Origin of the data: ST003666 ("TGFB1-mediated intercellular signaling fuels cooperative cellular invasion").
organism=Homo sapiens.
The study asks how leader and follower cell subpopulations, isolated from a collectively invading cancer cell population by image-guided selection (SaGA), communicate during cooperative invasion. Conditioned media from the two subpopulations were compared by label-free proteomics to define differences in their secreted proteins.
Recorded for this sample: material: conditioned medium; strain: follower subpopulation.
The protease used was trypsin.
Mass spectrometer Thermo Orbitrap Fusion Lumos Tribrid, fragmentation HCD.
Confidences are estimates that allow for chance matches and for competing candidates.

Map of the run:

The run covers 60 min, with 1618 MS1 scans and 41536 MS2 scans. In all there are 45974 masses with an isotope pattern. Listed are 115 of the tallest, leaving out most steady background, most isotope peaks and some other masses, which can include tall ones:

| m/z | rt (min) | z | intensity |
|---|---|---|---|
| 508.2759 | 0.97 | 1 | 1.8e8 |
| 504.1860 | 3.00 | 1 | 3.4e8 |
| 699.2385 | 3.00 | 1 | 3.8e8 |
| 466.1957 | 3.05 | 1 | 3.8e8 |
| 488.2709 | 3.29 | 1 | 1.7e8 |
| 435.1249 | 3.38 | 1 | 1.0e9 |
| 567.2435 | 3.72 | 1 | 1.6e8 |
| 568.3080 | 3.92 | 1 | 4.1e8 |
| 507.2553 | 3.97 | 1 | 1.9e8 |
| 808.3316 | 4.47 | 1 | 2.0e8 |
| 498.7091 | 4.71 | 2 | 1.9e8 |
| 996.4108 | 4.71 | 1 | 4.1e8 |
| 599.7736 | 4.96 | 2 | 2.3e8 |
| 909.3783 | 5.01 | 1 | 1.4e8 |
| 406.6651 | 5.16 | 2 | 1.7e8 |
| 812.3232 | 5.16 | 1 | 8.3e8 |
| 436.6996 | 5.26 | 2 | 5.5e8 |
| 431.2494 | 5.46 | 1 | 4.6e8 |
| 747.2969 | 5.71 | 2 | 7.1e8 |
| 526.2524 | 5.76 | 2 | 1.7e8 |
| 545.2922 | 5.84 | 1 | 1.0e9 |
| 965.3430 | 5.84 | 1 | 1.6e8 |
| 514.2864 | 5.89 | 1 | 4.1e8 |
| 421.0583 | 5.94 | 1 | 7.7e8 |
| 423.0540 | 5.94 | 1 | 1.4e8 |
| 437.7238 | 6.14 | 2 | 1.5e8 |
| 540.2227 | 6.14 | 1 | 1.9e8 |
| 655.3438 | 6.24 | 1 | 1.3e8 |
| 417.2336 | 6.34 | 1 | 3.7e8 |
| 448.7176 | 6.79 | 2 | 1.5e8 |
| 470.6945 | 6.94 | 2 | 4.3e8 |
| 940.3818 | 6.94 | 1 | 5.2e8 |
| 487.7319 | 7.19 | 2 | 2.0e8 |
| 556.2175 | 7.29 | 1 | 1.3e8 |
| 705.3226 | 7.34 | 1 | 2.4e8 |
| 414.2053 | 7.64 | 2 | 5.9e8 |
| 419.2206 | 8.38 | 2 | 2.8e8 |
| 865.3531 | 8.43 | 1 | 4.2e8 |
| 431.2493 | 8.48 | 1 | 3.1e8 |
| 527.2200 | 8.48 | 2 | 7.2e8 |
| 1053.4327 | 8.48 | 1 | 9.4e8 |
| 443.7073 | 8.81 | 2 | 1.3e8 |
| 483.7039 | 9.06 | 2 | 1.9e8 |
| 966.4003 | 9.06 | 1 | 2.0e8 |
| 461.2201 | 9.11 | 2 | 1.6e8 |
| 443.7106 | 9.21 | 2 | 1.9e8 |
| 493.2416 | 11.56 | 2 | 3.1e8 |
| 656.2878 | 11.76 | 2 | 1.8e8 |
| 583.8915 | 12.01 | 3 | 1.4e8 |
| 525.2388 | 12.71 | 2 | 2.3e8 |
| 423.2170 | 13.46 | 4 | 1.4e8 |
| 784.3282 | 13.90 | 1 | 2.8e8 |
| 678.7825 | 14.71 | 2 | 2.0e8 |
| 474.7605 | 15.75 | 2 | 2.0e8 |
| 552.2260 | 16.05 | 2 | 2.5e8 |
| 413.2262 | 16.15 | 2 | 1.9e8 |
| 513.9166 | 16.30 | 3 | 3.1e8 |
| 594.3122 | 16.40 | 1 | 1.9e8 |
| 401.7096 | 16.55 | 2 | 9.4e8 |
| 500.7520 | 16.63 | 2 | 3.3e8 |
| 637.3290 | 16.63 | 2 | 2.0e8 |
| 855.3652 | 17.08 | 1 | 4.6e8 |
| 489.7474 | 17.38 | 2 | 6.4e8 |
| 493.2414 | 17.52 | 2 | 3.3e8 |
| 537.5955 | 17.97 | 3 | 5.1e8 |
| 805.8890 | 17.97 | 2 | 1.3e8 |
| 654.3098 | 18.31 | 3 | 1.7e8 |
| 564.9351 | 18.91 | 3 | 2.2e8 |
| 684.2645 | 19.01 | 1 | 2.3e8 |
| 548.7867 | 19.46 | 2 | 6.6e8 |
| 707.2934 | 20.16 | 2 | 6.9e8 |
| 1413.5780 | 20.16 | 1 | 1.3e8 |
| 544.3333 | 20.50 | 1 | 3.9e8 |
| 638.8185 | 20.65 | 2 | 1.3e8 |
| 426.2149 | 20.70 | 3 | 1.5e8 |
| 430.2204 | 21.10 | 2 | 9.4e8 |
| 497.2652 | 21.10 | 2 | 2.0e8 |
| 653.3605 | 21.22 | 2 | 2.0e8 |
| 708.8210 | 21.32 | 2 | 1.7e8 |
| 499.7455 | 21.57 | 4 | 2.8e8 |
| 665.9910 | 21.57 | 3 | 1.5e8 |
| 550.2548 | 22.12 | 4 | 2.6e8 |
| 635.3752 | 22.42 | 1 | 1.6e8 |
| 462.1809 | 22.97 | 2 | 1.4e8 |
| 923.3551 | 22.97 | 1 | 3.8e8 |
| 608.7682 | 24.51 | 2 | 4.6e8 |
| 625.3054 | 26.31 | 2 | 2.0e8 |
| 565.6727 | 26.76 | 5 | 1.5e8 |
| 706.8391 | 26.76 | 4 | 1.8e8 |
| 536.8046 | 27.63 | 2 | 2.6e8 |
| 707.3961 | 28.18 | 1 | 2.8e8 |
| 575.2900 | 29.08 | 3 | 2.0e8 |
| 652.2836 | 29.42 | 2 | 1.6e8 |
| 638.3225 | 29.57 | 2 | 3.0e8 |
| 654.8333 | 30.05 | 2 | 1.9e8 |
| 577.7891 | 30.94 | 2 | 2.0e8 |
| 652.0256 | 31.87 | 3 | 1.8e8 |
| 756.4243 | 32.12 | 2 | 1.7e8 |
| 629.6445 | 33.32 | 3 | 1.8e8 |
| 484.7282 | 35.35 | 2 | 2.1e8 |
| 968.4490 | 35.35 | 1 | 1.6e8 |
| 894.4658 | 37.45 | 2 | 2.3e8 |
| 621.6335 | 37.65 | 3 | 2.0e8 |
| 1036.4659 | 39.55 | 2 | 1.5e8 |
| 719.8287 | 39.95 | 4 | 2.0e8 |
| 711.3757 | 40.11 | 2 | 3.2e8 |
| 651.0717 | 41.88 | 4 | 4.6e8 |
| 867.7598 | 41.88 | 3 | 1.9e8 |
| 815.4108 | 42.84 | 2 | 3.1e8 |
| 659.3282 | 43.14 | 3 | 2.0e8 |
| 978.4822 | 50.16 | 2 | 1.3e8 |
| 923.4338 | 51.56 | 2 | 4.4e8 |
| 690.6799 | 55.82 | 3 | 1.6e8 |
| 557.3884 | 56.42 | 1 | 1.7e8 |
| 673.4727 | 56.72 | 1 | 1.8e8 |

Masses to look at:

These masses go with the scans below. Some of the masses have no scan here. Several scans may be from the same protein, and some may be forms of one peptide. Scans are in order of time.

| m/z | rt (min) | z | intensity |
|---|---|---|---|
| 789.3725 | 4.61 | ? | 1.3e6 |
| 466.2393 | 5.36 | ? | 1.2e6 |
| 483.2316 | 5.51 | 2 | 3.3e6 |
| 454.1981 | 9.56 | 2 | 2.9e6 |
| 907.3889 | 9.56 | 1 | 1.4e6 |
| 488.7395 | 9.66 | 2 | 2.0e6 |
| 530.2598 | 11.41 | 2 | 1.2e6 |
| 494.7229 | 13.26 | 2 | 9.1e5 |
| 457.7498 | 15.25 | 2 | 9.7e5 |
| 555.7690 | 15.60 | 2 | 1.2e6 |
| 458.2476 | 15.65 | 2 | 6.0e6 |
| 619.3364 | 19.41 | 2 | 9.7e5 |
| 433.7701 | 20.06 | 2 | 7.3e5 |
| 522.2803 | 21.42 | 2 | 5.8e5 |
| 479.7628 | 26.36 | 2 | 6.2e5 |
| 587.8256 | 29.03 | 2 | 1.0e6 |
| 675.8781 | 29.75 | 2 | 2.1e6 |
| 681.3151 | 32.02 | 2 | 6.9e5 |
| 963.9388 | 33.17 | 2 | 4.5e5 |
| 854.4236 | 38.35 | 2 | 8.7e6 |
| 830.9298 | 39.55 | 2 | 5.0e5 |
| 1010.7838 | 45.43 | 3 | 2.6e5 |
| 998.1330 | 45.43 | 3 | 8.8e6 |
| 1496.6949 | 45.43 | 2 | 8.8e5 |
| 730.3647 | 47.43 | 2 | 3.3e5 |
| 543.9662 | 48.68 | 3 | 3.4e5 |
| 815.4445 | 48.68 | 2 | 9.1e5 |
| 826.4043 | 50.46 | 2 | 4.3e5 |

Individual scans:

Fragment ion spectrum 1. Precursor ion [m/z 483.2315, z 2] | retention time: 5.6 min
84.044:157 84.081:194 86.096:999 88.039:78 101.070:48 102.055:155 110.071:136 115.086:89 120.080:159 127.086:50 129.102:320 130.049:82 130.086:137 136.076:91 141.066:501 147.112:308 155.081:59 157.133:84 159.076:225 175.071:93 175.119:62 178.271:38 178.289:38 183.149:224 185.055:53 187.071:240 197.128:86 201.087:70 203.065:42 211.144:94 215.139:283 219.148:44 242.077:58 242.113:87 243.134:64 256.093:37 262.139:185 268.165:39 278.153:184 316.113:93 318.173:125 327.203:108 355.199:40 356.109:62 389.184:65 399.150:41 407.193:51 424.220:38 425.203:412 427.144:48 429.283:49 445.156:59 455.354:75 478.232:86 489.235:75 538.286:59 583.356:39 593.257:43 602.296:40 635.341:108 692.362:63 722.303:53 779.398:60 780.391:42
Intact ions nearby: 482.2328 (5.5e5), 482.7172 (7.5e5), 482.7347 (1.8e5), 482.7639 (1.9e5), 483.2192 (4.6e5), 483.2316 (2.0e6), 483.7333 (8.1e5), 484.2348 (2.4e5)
First choice: ADSGPIYDK (confident)
Fragment assignments:
147.112 → y1 +K
262.139 → y2 +D
425.203 → y3 +Y
538.286 → y4 +I
635.341 → y5 +P
318.173 → y5++
692.362 → y6 +G
779.398 → y7 +S
187.071 → b2 +AD
129.102 → y1-H2O
130.086 → y1-NH3
407.193 → y3-H2O
256.093 → b3-H2O
159.076 → a2
242.113 → internal-SGP
268.165 → internal-GPI
355.199 → internal-SGPI
489.235 → internal-PIYD
84.081 → imm(K-NH3)
86.096 → imm(L/I)
88.039 → imm(D)
136.076 → imm(Y)

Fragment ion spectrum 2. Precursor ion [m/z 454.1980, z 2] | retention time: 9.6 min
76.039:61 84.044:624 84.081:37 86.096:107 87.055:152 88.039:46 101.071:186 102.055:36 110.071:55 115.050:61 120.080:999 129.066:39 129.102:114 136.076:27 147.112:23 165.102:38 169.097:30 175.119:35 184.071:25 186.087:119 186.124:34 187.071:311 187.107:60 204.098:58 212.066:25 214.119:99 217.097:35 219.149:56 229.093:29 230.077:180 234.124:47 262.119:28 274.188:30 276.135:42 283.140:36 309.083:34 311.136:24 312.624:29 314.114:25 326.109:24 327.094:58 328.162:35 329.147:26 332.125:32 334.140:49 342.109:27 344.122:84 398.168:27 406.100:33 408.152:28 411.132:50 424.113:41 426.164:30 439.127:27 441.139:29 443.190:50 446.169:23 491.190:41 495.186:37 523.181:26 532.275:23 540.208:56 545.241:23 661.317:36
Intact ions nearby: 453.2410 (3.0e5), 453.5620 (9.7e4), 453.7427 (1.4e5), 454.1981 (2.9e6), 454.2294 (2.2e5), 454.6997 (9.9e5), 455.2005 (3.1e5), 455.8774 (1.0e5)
First choice: GGVNDNFQG (confident)
Fragment assignments:
76.039 → y1 +G
204.098 → y2 +Q
115.050 → b2 +GG
214.119 → b3 +V
328.162 → b4 +N
443.190 → b5 +D
186.087 → y2-H2O
187.071 → y2-NH3
334.140 → y3-NH3
311.136 → b4-NH3
426.164 → b5-NH3
540.208 → b6-NH3
87.055 → a2
186.124 → a3
230.077 → internal-ND
234.124 → internal-NF-CO
262.119 → internal-NF
276.135 → internal-FQ
329.147 → internal-VND
344.122 → internal-NDN
491.190 → internal-NDNF
84.044 → imm(Q-NH3)
88.039 → imm(D)
101.071 → imm(Q)
120.080 → imm(F)

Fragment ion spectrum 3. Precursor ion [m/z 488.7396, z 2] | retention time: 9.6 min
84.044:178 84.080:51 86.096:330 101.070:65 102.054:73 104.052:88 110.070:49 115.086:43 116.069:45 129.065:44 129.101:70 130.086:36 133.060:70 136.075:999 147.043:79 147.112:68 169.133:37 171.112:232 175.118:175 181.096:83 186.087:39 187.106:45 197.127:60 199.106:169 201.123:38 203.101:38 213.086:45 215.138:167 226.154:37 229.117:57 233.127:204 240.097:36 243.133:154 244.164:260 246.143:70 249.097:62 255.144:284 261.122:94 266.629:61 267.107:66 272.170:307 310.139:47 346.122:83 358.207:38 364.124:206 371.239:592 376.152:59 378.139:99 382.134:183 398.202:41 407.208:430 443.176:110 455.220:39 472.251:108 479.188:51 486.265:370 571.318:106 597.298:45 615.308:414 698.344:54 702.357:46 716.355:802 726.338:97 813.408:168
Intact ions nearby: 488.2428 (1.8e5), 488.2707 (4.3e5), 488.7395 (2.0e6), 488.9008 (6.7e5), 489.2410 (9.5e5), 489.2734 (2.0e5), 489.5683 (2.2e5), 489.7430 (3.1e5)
First choice: YPTEDVPR (confident)
Fragment assignments:
175.118 → y1 +R
272.170 → y2 +P
371.239 → y3 +V
486.265 → y4 +D
615.308 → y5 +E
716.355 → y6 +T
813.408 → y7 +P
407.208 → y7++
261.122 → b2 +YP
255.144 → y2-NH3
597.298 → y5-H2O
698.344 → y6-H2O
398.202 → y7-H2O++
233.127 → a2
169.133 → internal-VP-CO
171.112 → internal-PT-CO
181.096 → internal-PT-H2O
197.127 → internal-VP
199.106 → internal-PT
346.122 → internal-TED
443.176 → internal-PTED
84.044 → imm(E-H2O)
102.054 → imm(E)
136.075 → imm(Y)

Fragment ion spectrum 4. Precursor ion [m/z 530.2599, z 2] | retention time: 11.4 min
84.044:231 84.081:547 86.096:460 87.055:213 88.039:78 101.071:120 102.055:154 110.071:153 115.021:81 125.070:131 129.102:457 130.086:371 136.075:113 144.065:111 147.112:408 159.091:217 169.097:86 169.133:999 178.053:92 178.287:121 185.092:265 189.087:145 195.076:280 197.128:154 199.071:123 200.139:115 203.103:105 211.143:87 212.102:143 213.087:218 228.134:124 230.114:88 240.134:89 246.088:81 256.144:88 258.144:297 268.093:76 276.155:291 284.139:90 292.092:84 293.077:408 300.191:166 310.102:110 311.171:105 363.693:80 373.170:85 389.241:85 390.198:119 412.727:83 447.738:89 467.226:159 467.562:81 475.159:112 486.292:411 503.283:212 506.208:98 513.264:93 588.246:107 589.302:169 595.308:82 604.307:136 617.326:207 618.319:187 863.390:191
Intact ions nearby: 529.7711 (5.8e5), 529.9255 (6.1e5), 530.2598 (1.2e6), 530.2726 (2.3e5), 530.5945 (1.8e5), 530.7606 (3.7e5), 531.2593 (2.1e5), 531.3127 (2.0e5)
First choice: unidentified

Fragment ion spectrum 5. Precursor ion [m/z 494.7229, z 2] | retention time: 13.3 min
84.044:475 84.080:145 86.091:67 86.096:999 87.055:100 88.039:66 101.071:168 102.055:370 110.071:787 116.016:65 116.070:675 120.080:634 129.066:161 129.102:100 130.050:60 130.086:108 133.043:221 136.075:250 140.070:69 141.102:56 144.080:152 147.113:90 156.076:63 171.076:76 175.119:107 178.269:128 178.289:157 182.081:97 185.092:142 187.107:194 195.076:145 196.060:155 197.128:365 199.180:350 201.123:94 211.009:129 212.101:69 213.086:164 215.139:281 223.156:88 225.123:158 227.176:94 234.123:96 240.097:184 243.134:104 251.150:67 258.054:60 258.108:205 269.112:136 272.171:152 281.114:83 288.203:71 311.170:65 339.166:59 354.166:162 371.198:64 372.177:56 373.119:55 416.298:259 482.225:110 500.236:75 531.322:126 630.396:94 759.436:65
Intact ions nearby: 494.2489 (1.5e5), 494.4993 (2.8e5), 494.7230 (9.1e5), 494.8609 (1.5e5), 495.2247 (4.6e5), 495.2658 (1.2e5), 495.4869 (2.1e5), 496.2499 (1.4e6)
First choice: ELEQVC[+57.0215]NP (probable)
Fragment assignments:
116.070 → y1 +P
243.134 → b2 +EL
372.177 → b3 +E
500.236 → b4 +Q
212.101 → y2-H2O
213.086 → y2-NH3
373.119 → y3-NH3
225.123 → b2-H2O
354.166 → b3-H2O
482.225 → b4-H2O
102.055 → a1
215.139 → a2
84.044 → imm(E-H2O)
86.096 → imm(L/I)
87.055 → imm(N)
101.071 → imm(Q)
133.043 → imm(C(cam))

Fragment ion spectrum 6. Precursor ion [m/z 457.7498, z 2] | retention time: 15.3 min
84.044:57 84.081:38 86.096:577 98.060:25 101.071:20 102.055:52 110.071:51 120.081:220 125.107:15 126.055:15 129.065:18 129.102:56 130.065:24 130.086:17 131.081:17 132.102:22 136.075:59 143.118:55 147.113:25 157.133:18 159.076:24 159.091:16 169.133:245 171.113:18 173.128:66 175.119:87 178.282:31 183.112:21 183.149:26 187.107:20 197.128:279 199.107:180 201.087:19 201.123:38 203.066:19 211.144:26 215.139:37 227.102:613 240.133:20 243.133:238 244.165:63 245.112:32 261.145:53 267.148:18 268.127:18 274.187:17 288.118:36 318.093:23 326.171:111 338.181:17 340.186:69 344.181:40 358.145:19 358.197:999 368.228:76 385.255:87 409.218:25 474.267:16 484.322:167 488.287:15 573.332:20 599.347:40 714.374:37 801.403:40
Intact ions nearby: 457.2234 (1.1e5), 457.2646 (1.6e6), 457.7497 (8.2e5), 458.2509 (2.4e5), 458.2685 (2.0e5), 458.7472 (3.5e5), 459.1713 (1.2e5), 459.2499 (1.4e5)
First choice: LSDDVPIR (probable)
Fragment assignments:
175.119 → y1 +R
385.255 → y3 +PI
484.322 → y4 +V
599.347 → y5 +D
714.374 → y6 +D
801.403 → y7 +S
201.123 → b2 +LS
368.228 → y3-NH3
183.112 → b2-H2O
173.128 → a2
318.093 → internal-SDD
86.096 → imm(L/I)

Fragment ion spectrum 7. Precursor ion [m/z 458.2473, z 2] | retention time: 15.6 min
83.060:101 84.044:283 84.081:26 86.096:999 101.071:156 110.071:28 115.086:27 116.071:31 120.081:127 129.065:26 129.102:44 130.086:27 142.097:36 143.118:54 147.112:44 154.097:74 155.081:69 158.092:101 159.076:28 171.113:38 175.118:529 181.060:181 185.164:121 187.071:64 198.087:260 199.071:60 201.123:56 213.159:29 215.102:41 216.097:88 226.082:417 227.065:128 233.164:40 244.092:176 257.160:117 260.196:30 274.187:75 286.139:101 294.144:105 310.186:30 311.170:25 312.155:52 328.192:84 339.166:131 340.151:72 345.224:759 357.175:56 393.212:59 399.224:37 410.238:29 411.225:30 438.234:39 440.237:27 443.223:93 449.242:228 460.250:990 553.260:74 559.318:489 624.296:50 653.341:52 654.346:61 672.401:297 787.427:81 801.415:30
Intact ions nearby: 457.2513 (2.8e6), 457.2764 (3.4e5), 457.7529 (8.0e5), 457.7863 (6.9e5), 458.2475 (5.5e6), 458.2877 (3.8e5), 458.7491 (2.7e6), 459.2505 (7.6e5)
First choice: QDLVDAVR (confident)
Fragment assignments:
175.118 → y1 +R
274.187 → y2 +V
345.224 → y3 +A
460.250 → y4 +D
559.318 → y5 +V
672.401 → y6 +L
787.427 → y7 +D
244.092 → b2 +QD
357.175 → b3 +L
158.092 → y1-NH3
257.160 → y2-NH3
443.223 → y4-NH3
226.082 → b2-H2O
227.065 → b2-NH3
339.166 → b3-H2O
340.151 → b3-NH3
438.234 → b4-H2O
553.260 → b5-H2O
624.296 → b6-H2O
101.071 → a1
216.097 → a2
449.242 → precursor-H2O++
143.118 → internal-AV-CO
159.076 → internal-DA-CO
171.113 → internal-AV
185.164 → internal-LV-CO
187.071 → internal-DA
213.159 → internal-LV
215.102 → internal-VD
286.139 → internal-VDA
399.224 → internal-LVDA
84.044 → imm(Q-NH3)
86.096 → imm(L/I)

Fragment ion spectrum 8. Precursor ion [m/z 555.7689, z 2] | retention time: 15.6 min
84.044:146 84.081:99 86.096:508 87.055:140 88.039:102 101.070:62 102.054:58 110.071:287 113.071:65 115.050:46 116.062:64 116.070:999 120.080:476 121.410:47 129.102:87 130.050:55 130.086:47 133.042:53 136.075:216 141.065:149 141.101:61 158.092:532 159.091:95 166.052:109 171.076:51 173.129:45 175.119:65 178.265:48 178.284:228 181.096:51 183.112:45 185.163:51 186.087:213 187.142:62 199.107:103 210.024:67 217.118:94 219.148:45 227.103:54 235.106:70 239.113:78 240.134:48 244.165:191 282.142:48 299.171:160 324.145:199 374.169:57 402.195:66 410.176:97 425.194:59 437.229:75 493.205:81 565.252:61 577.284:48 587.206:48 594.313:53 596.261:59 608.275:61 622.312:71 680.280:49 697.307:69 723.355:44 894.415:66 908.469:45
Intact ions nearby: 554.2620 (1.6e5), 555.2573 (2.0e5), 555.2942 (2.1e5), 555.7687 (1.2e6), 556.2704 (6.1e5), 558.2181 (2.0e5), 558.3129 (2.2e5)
First choice: NALWHTGNTP (confident)
Fragment assignments:
116.070 → y1 +P
217.118 → y2 +T
186.087 → b2 +NA
299.171 → b3 +L
622.312 → b5 +WH
723.355 → b6 +T
894.415 → b8 +GN
199.107 → y2-H2O
608.275 → y6-H2O
282.142 → b3-NH3
87.055 → a1
158.092 → a2
594.313 → a5
239.113 → internal-HT
324.145 → internal-WH
374.169 → internal-TGNT
410.176 → internal-HTGN
425.194 → internal-WHT
437.229 → internal-LWH
86.096 → imm(L/I)
110.071 → imm(H)
159.091 → imm(W)

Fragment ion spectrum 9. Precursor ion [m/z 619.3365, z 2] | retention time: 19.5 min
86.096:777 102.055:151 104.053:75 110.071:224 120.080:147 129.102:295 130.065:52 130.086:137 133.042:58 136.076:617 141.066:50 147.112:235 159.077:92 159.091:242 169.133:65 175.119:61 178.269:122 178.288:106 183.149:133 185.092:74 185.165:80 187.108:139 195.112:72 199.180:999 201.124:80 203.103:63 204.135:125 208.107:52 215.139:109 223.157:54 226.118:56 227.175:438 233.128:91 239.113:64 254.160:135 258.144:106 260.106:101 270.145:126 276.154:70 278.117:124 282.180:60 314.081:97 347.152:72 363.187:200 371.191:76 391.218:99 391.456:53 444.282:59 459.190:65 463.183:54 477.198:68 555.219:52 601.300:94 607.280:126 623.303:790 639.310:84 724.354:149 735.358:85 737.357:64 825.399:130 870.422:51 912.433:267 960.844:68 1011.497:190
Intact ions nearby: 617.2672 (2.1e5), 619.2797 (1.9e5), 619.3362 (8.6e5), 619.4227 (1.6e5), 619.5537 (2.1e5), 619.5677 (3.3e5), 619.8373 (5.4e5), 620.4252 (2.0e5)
First choice: LIVSTTPYSEK (confident)
Fragment assignments:
147.112 → y1 +K
276.154 → y2 +E
363.187 → y3 +S
623.303 → y5 +PY
724.354 → y6 +T
825.399 → y7 +T
912.433 → y8 +S
1011.497 → y9 +V
227.175 → b2 +LI
129.102 → y1-H2O
130.086 → y1-NH3
258.144 → y2-H2O
199.180 → a2
185.092 → internal-TT-H2O
187.108 → internal-VS
203.103 → internal-TT
477.198 → internal-PYSE
86.096 → imm(L/I)
102.055 → imm(E)
136.076 → imm(Y)

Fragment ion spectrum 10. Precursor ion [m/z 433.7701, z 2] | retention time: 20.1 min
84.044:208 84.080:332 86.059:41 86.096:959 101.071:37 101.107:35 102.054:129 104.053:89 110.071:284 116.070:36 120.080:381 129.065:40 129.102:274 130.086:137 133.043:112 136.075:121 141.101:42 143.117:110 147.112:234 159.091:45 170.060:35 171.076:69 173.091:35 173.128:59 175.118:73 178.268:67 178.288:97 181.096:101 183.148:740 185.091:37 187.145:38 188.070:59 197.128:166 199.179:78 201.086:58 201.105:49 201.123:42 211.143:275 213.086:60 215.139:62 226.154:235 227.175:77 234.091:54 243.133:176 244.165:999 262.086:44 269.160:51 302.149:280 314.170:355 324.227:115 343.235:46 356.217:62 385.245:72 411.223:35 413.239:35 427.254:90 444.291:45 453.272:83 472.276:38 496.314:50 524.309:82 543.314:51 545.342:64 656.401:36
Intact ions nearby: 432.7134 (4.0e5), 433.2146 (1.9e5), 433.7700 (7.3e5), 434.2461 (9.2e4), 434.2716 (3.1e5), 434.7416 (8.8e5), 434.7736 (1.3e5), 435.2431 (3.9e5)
First choice: PLLEAVPK (confident)
Fragment assignments:
147.112 → y1 +K
244.165 → y2 +P
343.235 → y3 +V
543.314 → y5 +EA
656.401 → y6 +L
385.245 → y7++ +L
211.143 → b2 +PL
324.227 → b3 +L
453.272 → b4 +E
524.309 → b5 +A
129.102 → y1-H2O
130.086 → y1-NH3
226.154 → y2-H2O
183.148 → a2
496.314 → a5
173.091 → internal-EA-CO
197.128 → internal-VP
199.179 → internal-LL-CO
201.086 → internal-EA
215.139 → internal-LE-CO
227.175 → internal-LL
243.133 → internal-LE
314.170 → internal-LEA
356.217 → internal-LLE
413.239 → internal-LEAV
427.254 → internal-LLEA
84.044 → imm(E-H2O)
84.080 → imm(K-NH3)
86.096 → imm(L/I)
101.107 → imm(K)
102.054 → imm(E)

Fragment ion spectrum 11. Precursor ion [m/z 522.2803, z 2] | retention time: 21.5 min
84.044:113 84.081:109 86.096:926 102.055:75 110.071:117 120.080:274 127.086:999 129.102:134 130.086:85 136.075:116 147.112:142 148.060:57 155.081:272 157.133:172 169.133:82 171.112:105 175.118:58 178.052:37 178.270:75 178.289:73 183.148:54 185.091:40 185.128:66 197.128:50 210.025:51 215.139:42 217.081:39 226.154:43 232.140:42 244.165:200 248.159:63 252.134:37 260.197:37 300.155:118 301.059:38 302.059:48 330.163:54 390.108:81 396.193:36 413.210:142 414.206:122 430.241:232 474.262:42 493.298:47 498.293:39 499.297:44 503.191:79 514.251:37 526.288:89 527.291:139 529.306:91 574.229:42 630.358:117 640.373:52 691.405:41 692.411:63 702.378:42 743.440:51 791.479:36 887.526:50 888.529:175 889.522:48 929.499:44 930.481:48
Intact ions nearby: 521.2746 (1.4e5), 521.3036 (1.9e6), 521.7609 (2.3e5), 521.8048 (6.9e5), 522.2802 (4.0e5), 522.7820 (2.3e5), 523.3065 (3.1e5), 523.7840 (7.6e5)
First choice: LADC[+57.0215]NLLPK (probable)
Fragment assignments:
147.112 → y1 +K
244.165 → y2 +P
185.128 → b2 +LA
300.155 → b3 +D
574.229 → b5 +C[+57.0215]N
129.102 → y1-H2O
130.086 → y1-NH3
226.154 → y2-H2O
157.133 → a2
390.108 → internal-DC[+57.0215]N
503.191 → internal-DC[+57.0215]NL
84.081 → imm(K-NH3)
86.096 → imm(L/I)

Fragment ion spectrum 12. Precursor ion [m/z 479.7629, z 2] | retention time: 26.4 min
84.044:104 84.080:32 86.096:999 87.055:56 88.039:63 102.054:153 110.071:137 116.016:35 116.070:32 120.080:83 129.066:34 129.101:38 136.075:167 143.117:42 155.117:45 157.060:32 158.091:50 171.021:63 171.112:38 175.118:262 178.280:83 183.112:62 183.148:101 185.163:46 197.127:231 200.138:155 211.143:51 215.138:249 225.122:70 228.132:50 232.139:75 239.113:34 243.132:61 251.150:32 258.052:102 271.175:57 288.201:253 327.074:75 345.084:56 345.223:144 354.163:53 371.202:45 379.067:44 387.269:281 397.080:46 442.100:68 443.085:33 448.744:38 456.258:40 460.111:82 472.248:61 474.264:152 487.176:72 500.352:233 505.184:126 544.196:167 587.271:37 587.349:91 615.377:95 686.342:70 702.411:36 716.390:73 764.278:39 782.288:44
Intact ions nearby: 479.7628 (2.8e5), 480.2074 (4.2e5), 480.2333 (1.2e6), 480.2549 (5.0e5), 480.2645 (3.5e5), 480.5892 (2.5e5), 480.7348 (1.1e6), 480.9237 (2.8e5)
First choice: ELEELGIR (likely); alternatively ELELEGIR (unlikely)
Fragment assignments for the first candidate:
175.118 → y1 +R
288.201 → y2 +I
345.223 → y3 +G
587.349 → y5 +EL
716.390 → y6 +E
243.132 → b2 +EL
158.091 → y1-NH3
271.175 → y2-NH3
225.122 → b2-H2O
354.163 → b3-H2O
102.054 → a1
215.138 → a2
84.044 → imm(E-H2O)
86.096 → imm(L/I)

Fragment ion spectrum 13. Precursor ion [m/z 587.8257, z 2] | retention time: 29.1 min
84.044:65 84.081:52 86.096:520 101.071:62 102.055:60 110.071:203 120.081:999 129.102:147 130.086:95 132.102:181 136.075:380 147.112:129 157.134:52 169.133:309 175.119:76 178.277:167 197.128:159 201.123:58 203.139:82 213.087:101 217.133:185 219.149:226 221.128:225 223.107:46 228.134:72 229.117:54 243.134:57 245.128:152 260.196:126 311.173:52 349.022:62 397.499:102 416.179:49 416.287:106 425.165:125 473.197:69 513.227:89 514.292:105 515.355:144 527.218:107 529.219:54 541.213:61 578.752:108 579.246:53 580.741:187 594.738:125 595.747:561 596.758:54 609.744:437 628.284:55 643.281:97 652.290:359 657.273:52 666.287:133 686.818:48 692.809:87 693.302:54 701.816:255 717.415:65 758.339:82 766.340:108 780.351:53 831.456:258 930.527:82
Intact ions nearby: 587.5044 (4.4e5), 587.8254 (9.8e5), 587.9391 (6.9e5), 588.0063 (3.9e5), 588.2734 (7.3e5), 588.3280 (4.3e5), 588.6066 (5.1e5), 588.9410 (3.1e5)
First choice: FPVNSDVGVLK (confident)
Fragment assignments:
147.112 → y1 +K
260.196 → y2 +L
416.287 → y4 +GV
515.355 → y5 +V
717.415 → y7 +SD
831.456 → y8 +N
930.527 → y9 +V
514.292 → y10++ +P
245.128 → b2 +FP
129.102 → y1-H2O
130.086 → y1-NH3
217.133 → a2
311.173 → internal-PVN
416.179 → internal-VNSD
513.227 → internal-PVNSD
84.081 → imm(K-NH3)
86.096 → imm(L/I)
120.081 → imm(F)

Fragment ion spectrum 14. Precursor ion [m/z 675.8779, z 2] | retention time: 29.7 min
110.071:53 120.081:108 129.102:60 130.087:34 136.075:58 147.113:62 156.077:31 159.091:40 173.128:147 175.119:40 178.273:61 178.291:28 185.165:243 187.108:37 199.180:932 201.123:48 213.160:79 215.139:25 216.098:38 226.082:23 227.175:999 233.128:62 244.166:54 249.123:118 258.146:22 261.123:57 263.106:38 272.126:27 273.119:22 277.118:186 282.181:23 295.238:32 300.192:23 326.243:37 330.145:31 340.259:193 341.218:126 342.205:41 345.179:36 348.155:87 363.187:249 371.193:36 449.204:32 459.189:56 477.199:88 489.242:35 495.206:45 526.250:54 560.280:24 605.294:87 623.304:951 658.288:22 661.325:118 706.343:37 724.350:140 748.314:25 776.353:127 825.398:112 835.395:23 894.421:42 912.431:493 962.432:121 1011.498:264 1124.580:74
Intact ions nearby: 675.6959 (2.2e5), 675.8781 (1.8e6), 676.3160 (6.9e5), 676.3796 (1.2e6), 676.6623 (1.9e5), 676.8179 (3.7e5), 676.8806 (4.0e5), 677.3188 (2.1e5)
Compared with scan 9, the neutral mass is about 113.08 Da heavier. Shared peaks include that scan's b2, y1, y3, y5, y6, y7, y8 and y9.
First choice: LLIVSTTPYSEK (confident)
Fragment assignments:
147.113 → y1 +K
363.187 → y3 +SE
526.250 → y4 +Y
623.304 → y5 +P
724.350 → y6 +T
825.398 → y7 +T
912.431 → y8 +S
1011.498 → y9 +V
1124.580 → y10 +I
227.175 → b2 +LL
340.259 → b3 +I
129.102 → y1-H2O
130.087 → y1-NH3
258.146 → y2-H2O
345.179 → y3-H2O
605.294 → y5-H2O
706.343 → y6-H2O
894.421 → y8-H2O
199.180 → a2
185.165 → internal-IV-CO
187.108 → internal-VS
213.160 → internal-IV
233.128 → internal-PY-CO
261.123 → internal-PY
282.181 → internal-IVS-H2O
300.192 → internal-IVS
326.243 → internal-LIV
330.145 → internal-PYS-H2O
348.155 → internal-PYS
449.204 → internal-TPYS
477.199 → internal-PYSE
136.075 → imm(Y)

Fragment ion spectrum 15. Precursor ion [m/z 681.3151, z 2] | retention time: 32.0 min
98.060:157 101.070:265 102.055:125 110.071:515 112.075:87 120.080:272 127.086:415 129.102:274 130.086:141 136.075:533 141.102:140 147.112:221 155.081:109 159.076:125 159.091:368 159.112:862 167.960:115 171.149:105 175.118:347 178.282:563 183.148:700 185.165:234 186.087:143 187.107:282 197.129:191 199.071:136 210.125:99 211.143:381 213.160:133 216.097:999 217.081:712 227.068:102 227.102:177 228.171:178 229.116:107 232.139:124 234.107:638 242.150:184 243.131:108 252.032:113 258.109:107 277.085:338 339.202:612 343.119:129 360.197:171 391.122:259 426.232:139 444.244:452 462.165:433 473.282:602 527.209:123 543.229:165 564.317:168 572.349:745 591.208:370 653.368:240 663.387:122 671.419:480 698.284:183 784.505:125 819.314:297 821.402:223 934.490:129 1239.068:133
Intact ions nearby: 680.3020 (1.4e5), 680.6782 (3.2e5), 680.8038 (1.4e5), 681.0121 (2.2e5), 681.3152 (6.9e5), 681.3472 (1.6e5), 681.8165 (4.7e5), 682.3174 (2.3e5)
First choice: M[+15.9949]ENAELDVPIQS (confident)
Fragment assignments:
234.107 → y2 +QS
444.244 → y4 +PI
277.085 → b2 +M[+15.9949]E
391.122 → b3 +N
462.165 → b4 +A
591.208 → b5 +E
819.314 → b7 +LD
216.097 → y2-H2O
217.081 → y2-NH3
426.232 → y4-H2O
527.209 → b5-CH4SO
339.202 → internal-PIQ
101.070 → imm(Q)
102.055 → imm(E)

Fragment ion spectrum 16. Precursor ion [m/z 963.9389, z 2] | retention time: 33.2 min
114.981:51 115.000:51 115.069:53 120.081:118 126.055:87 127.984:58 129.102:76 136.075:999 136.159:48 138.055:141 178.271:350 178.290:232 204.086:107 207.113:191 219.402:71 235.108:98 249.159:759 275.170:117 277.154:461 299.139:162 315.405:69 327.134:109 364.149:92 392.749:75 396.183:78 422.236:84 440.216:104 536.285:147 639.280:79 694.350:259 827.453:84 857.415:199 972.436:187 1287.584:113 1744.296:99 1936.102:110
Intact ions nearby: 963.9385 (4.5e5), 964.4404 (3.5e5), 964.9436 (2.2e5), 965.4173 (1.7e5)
First choice: LYYAESDLDYGTNFQK (confident)
Fragment assignments:
275.170 → y2 +QK
422.236 → y3 +F
536.285 → y4 +N
694.350 → y6 +GT
857.415 → y7 +Y
972.436 → y8 +D
1287.584 → y11 +SDL
277.154 → b2 +LY
440.216 → b3 +Y
129.102 → y1-H2O
249.159 → a2
207.113 → internal-YA-CO
235.108 → internal-YA
299.139 → internal-YY-CO
327.134 → internal-YY
364.149 → internal-YAE
120.081 → imm(F)
136.075 → imm(Y)

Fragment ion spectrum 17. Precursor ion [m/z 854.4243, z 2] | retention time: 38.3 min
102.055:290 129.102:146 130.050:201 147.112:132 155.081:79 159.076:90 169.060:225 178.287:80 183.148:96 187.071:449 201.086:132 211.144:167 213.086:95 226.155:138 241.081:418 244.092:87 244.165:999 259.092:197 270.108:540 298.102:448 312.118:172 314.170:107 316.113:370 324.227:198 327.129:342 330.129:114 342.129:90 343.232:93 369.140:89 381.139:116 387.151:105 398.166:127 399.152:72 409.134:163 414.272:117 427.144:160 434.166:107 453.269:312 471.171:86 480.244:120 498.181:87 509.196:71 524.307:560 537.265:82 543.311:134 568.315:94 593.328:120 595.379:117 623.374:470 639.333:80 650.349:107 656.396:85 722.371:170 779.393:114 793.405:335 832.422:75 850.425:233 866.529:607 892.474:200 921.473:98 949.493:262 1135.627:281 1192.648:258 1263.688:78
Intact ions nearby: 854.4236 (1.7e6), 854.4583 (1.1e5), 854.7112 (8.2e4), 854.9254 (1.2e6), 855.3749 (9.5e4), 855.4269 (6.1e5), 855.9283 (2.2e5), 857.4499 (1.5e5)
Against scan 10, the neutral mass is about 841.31 Da heavier. The peaks in common include scan 10's y1, y2, y3, y5 and y6.
First choice: EGEEAGPGDPLLEAVPK (confident)
Fragment assignments:
147.112 → y1 +K
244.165 → y2 +P
343.232 → y3 +V
414.272 → y4 +A
543.311 → y5 +E
656.396 → y6 +L
866.529 → y8 +PL
1135.627 → y11 +PGD
568.315 → y11++
1192.648 → y12 +G
1263.688 → y13 +A
187.071 → b2 +EG
316.113 → b3 +E
129.102 → y1-H2O
226.155 → y2-H2O
169.060 → b2-H2O
298.102 → b3-H2O
427.144 → b4-H2O
498.181 → b5-H2O
102.055 → a1
159.076 → a2
270.108 → internal-PGD
312.118 → internal-EEA-H2O
314.170 → internal-LEA
324.227 → internal-PLL
327.129 → internal-GPGD
330.129 → internal-EEA
387.151 → internal-GEEA
453.269 → internal-PLLE
480.244 → internal-PGDPL
524.307 → internal-PLLEA
593.328 → internal-PGDPLL
623.374 → internal-PLLEAV

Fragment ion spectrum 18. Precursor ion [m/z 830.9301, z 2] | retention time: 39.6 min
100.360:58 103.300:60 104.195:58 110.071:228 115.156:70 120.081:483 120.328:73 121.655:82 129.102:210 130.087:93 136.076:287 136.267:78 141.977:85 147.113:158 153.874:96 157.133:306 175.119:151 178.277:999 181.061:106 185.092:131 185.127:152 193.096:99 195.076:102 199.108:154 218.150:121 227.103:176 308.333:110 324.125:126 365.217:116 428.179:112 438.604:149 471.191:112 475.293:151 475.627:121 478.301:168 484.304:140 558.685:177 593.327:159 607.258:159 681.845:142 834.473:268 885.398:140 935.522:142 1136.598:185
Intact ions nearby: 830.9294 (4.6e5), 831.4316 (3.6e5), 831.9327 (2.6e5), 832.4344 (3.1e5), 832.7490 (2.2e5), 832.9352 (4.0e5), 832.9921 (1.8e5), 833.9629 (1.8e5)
First choice: ALNPESNTAGLDIFAK (confident)
Fragment assignments:
147.113 → y1 +K
218.150 → y2 +A
365.217 → y3 +F
478.301 → y4 +I
593.327 → y5 +D
834.473 → y8 +AGL
935.522 → y9 +T
1136.598 → y11 +SN
681.845 → y13++ +PE
185.127 → b2 +AL
129.102 → y1-H2O
130.087 → y1-NH3
157.133 → a2
428.179 → internal-NPES
120.081 → imm(F)

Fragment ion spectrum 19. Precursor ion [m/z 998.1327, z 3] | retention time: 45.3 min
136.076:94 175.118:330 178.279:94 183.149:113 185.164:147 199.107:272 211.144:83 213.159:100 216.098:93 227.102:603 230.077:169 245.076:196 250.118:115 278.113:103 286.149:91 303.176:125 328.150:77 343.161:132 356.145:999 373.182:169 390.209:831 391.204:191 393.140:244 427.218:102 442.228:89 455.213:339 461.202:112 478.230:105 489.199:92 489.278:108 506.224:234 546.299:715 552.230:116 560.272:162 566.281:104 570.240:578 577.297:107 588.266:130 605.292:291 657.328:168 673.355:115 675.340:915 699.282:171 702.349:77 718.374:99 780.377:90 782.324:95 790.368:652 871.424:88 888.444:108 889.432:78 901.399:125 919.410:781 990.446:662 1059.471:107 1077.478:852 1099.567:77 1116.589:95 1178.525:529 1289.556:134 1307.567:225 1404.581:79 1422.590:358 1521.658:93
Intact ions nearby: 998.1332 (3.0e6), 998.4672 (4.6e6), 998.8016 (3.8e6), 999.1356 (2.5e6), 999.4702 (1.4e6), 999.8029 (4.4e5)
First choice: VLDNYLTSPLPEEVDETSAEDEGVSQR (confident)
Fragment assignments:
175.118 → y1 +R
303.176 → y2 +Q
390.209 → y3 +S
489.278 → y4 +V
546.299 → y5 +G
675.340 → y6 +E
790.368 → y7 +D
919.410 → y8 +E
990.446 → y9 +A
1077.478 → y10 +S
1178.525 → y11 +T
1307.567 → y12 +E
1422.590 → y13 +D
1521.658 → y14 +V
213.159 → b2 +VL
442.228 → b4 +DN
605.292 → b5 +Y
718.374 → b6 +L
1116.589 → b10
286.149 → y2-NH3
373.182 → y3-NH3
657.328 → y6-H2O
901.399 → y8-H2O
1059.471 → y10-H2O
1289.556 → y12-H2O
1404.581 → y13-H2O
588.266 → b5-NH3
888.444 → b8-H2O
889.432 → b8-NH3
1099.567 → b10-NH3
185.164 → a2
577.297 → a5
183.149 → internal-PL-CO
199.107 → internal-PE-CO
211.144 → internal-PL
216.098 → internal-SQ
227.102 → internal-PE
230.077 → internal-DN
245.076 → internal-DE
250.118 → internal-NY-CO
278.113 → internal-NY
343.161 → internal-LDN
356.145 → internal-PEE
393.140 → internal-DNY
455.213 → internal-PEEV
506.224 → internal-LDNY
566.281 → internal-PLPEE
570.240 → internal-PEEVD
699.282 → internal-PEEVDE
136.076 → imm(Y)

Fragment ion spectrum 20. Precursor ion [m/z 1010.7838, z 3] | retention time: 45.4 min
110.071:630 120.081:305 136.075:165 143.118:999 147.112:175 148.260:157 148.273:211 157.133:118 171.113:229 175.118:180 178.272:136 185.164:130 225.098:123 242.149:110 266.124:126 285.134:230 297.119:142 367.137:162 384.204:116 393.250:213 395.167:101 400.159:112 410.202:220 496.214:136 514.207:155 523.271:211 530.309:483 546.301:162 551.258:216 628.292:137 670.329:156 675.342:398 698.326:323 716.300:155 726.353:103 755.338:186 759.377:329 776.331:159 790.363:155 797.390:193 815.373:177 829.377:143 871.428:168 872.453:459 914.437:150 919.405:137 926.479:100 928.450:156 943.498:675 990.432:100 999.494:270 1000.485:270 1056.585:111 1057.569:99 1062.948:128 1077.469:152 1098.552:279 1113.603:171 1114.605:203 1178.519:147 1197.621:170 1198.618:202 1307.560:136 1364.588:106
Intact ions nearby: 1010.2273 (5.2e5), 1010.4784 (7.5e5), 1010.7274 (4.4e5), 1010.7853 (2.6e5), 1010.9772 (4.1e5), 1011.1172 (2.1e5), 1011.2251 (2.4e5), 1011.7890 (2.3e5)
First choice: VLDNYLTSPLPEEVDETSAEDEGVSQR + a potassium ion in place of a proton (+37.956 Da) (site open) (possible)
Fragment assignments:
175.118 → y1 +R
546.301 → y5
675.342 → y6 +E
790.363 → y7 +D
919.405 → y8 +E
990.432 → y9 +A
1077.469 → y10 +S
1178.519 → y11 +T
1307.560 → y12 +E
1062.948 → y19++
185.164 → a2
136.075 → imm(Y)

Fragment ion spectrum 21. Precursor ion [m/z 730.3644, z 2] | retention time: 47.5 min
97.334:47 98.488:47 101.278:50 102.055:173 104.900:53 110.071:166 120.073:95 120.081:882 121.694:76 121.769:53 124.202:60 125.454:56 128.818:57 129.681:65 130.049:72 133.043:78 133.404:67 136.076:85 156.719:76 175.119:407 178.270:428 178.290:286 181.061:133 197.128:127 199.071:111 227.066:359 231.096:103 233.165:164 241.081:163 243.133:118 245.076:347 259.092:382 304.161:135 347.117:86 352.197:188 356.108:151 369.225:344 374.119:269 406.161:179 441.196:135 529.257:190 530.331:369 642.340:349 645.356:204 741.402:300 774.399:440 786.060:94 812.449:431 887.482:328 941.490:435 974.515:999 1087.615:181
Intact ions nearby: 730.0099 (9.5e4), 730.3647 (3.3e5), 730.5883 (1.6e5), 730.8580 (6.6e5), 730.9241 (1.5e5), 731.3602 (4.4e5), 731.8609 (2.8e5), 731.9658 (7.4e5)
First choice: EEFLEAVLC[+57.0215]PPR (confident)
Fragment assignments:
175.119 → y1 +R
369.225 → y3 +PP
529.257 → y4 +C[+57.0215]
642.340 → y5 +L
741.402 → y6 +V
812.449 → y7 +A
941.490 → y8 +E
259.092 → b2 +EE
406.161 → b3 +F
352.197 → y3-NH3
241.081 → b2-H2O
102.055 → a1
231.096 → a2
243.133 → internal-LE
120.081 → imm(F)
133.043 → imm(C(cam))

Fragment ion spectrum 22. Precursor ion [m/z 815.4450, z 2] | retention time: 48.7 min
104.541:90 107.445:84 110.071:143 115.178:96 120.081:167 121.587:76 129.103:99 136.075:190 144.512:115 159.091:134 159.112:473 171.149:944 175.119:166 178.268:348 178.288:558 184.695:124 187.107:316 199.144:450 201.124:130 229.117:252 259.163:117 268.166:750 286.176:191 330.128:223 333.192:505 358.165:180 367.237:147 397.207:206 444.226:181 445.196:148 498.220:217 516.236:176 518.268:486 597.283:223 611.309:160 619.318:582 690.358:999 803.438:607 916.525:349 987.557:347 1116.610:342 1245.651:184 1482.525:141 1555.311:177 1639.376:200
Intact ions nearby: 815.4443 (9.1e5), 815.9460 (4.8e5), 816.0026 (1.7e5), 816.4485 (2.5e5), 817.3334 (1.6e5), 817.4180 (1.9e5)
First choice: VVSVEEALLATGQWK (confident)
Fragment assignments:
333.192 → y2 +WK
518.268 → y4 +GQ
619.318 → y5 +T
690.358 → y6 +A
803.438 → y7 +L
916.525 → y8 +L
987.557 → y9 +A
1116.610 → y10 +E
1245.651 → y11 +E
199.144 → b2 +VV
286.176 → b3 +S
129.103 → y1-H2O
444.226 → y3-NH3
268.166 → b3-H2O
367.237 → b4-H2O
171.149 → a2
159.112 → internal-VS-CO
187.107 → internal-VS
201.124 → internal-VE-CO
229.117 → internal-VE
330.128 → internal-EEA
445.196 → internal-SVEE
159.091 → imm(W)

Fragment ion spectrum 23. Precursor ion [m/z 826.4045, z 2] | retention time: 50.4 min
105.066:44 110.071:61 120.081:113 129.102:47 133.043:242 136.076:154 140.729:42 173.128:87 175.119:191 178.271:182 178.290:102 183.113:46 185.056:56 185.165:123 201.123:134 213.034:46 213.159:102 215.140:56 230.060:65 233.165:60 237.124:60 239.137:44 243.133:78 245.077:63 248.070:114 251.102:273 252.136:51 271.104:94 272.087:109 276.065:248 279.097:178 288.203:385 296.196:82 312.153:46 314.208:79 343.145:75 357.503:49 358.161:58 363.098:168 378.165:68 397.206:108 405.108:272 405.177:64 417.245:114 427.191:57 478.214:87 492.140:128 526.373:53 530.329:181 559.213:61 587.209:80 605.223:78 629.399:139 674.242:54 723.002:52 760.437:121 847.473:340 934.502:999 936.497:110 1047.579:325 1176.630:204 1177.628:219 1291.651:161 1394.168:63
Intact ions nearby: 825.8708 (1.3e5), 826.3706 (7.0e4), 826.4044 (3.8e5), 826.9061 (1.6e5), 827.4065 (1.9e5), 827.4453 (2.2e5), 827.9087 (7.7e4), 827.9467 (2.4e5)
First choice: ISC[+57.0215]DELSSMVLELR (confident)
Fragment assignments:
175.119 → y1 +R
288.203 → y2 +L
417.245 → y3 +E
530.329 → y4 +L
629.399 → y5 +V
760.437 → y6 +M
847.473 → y7 +S
934.502 → y8 +S
1047.579 → y9 +L
1176.630 → y10 +E
1291.651 → y11 +D
201.123 → b2 +IS
605.223 → b5 +C[+57.0215]DE
183.113 → b2-H2O
343.145 → b3-H2O
587.209 → b5-H2O
173.128 → a2
185.165 → internal-VL-CO
213.159 → internal-VL
215.140 → internal-EL-CO
230.060 → internal-SC[+57.0215]-H2O
243.133 → internal-EL
245.077 → internal-DE
248.070 → internal-SC[+57.0215]
276.065 → internal-C[+57.0215]D
358.161 → internal-DEL
363.098 → internal-SC[+57.0215]D
405.108 → internal-C[+57.0215]DE
405.177 → internal-SSMV
492.140 → internal-SC[+57.0215]DE
133.043 → imm(C(cam))
1177.628 → y10 isotope

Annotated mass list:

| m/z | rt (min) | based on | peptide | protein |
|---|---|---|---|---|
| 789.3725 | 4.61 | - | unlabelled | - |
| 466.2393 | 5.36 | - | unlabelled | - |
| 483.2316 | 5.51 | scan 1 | ADSGPIYDK | THBS1 |
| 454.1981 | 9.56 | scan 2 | GGVNDNFQG | THBS1 |
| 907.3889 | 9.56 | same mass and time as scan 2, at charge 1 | GGVNDNFQG | THBS1 |
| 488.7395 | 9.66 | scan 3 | YPTEDVPR | RPL6 |
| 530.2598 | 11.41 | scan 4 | unlabelled | - |
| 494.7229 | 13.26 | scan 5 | ELEQVC[+57.0215]NP | HSPA1A |
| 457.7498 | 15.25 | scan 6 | LSDDVPIR | RAD23A |
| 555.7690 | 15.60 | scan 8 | NALWHTGNTP | THBS1 (or a close relative) |
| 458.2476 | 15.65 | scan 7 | QDLVDAVR | THBS1 |
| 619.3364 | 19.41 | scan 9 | LIVSTTPYSEK | RUVBL2 |
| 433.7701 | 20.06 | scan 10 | PLLEAVPK | CDC37 |
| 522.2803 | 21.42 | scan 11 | LADC[+57.0215]NLLPK | CLIC1 (or a close relative) |
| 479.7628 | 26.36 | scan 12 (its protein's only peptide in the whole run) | ELEELGIR (uncertain) | PPAT, if the peptide is right (rests on one peptide) |
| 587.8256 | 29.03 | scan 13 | FPVNSDVGVLK | ARCN1 |
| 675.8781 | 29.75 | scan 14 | LLIVSTTPYSEK | RUVBL2 |
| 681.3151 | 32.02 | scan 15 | M[+15.9949]ENAELDVPIQS | THBS1 |
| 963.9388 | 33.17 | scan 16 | LYYAESDLDYGTNFQK | EPHA2 |
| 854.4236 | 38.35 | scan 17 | EGEEAGPGDPLLEAVPK | CDC37 |
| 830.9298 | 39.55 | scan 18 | ALNPESNTAGLDIFAK | CLIC1 |
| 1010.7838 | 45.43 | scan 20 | VLDNYLTSPLPEEVDETSAEDEGVSQR with a potassium ion in place of a proton (+37.956 Da); the site is not settled (only a guess) | CLIC1, if the peptide is right |
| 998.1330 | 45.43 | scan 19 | VLDNYLTSPLPEEVDETSAEDEGVSQR | CLIC1 |
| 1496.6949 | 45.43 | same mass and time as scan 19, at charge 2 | VLDNYLTSPLPEEVDETSAEDEGVSQR | CLIC1 |
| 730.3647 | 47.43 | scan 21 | EEFLEAVLC[+57.0215]PPR | CLIC1 |
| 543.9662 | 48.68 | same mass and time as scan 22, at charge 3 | VVSVEEALLATGQWK | THBS1 |
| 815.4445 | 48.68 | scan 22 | VVSVEEALLATGQWK | THBS1 |
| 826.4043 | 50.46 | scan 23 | ISC[+57.0215]DELSSMVLELR | THBS1 |

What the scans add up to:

- Scans 1, 2, 7, 8, 15, 22 and 23: 7 peptides of Thrombospondin-1 (THBS1, P07996). These scans cover residues 76-83, 140-154, 174-185, 202-210, 272-285, 1078-1087 and 1133-1141 of its 1170 residues. 1 of the peptides could also come from a close relative.
- Scans 9 and 14: 2 peptides of RuvB-like 2 (RUVBL2, Q9Y230). These scans cover residues 354-365 of its 463 residues.
- Scans 10 and 17: 2 peptides of Hsp90 co-chaperone Cdc37 (CDC37, Q16543). These scans cover residues 353-369 of its 378 residues.
- Scans 11, 18, 19 and 21: 4 peptides of Chloride intracellular channel protein 1 (CLIC1, O00299). These scans cover residues 81-92, 98-113, 139-165 and 175-183 of its 241 residues. 1 of the peptides could also come from a close relative. Scan 20 may belong here too.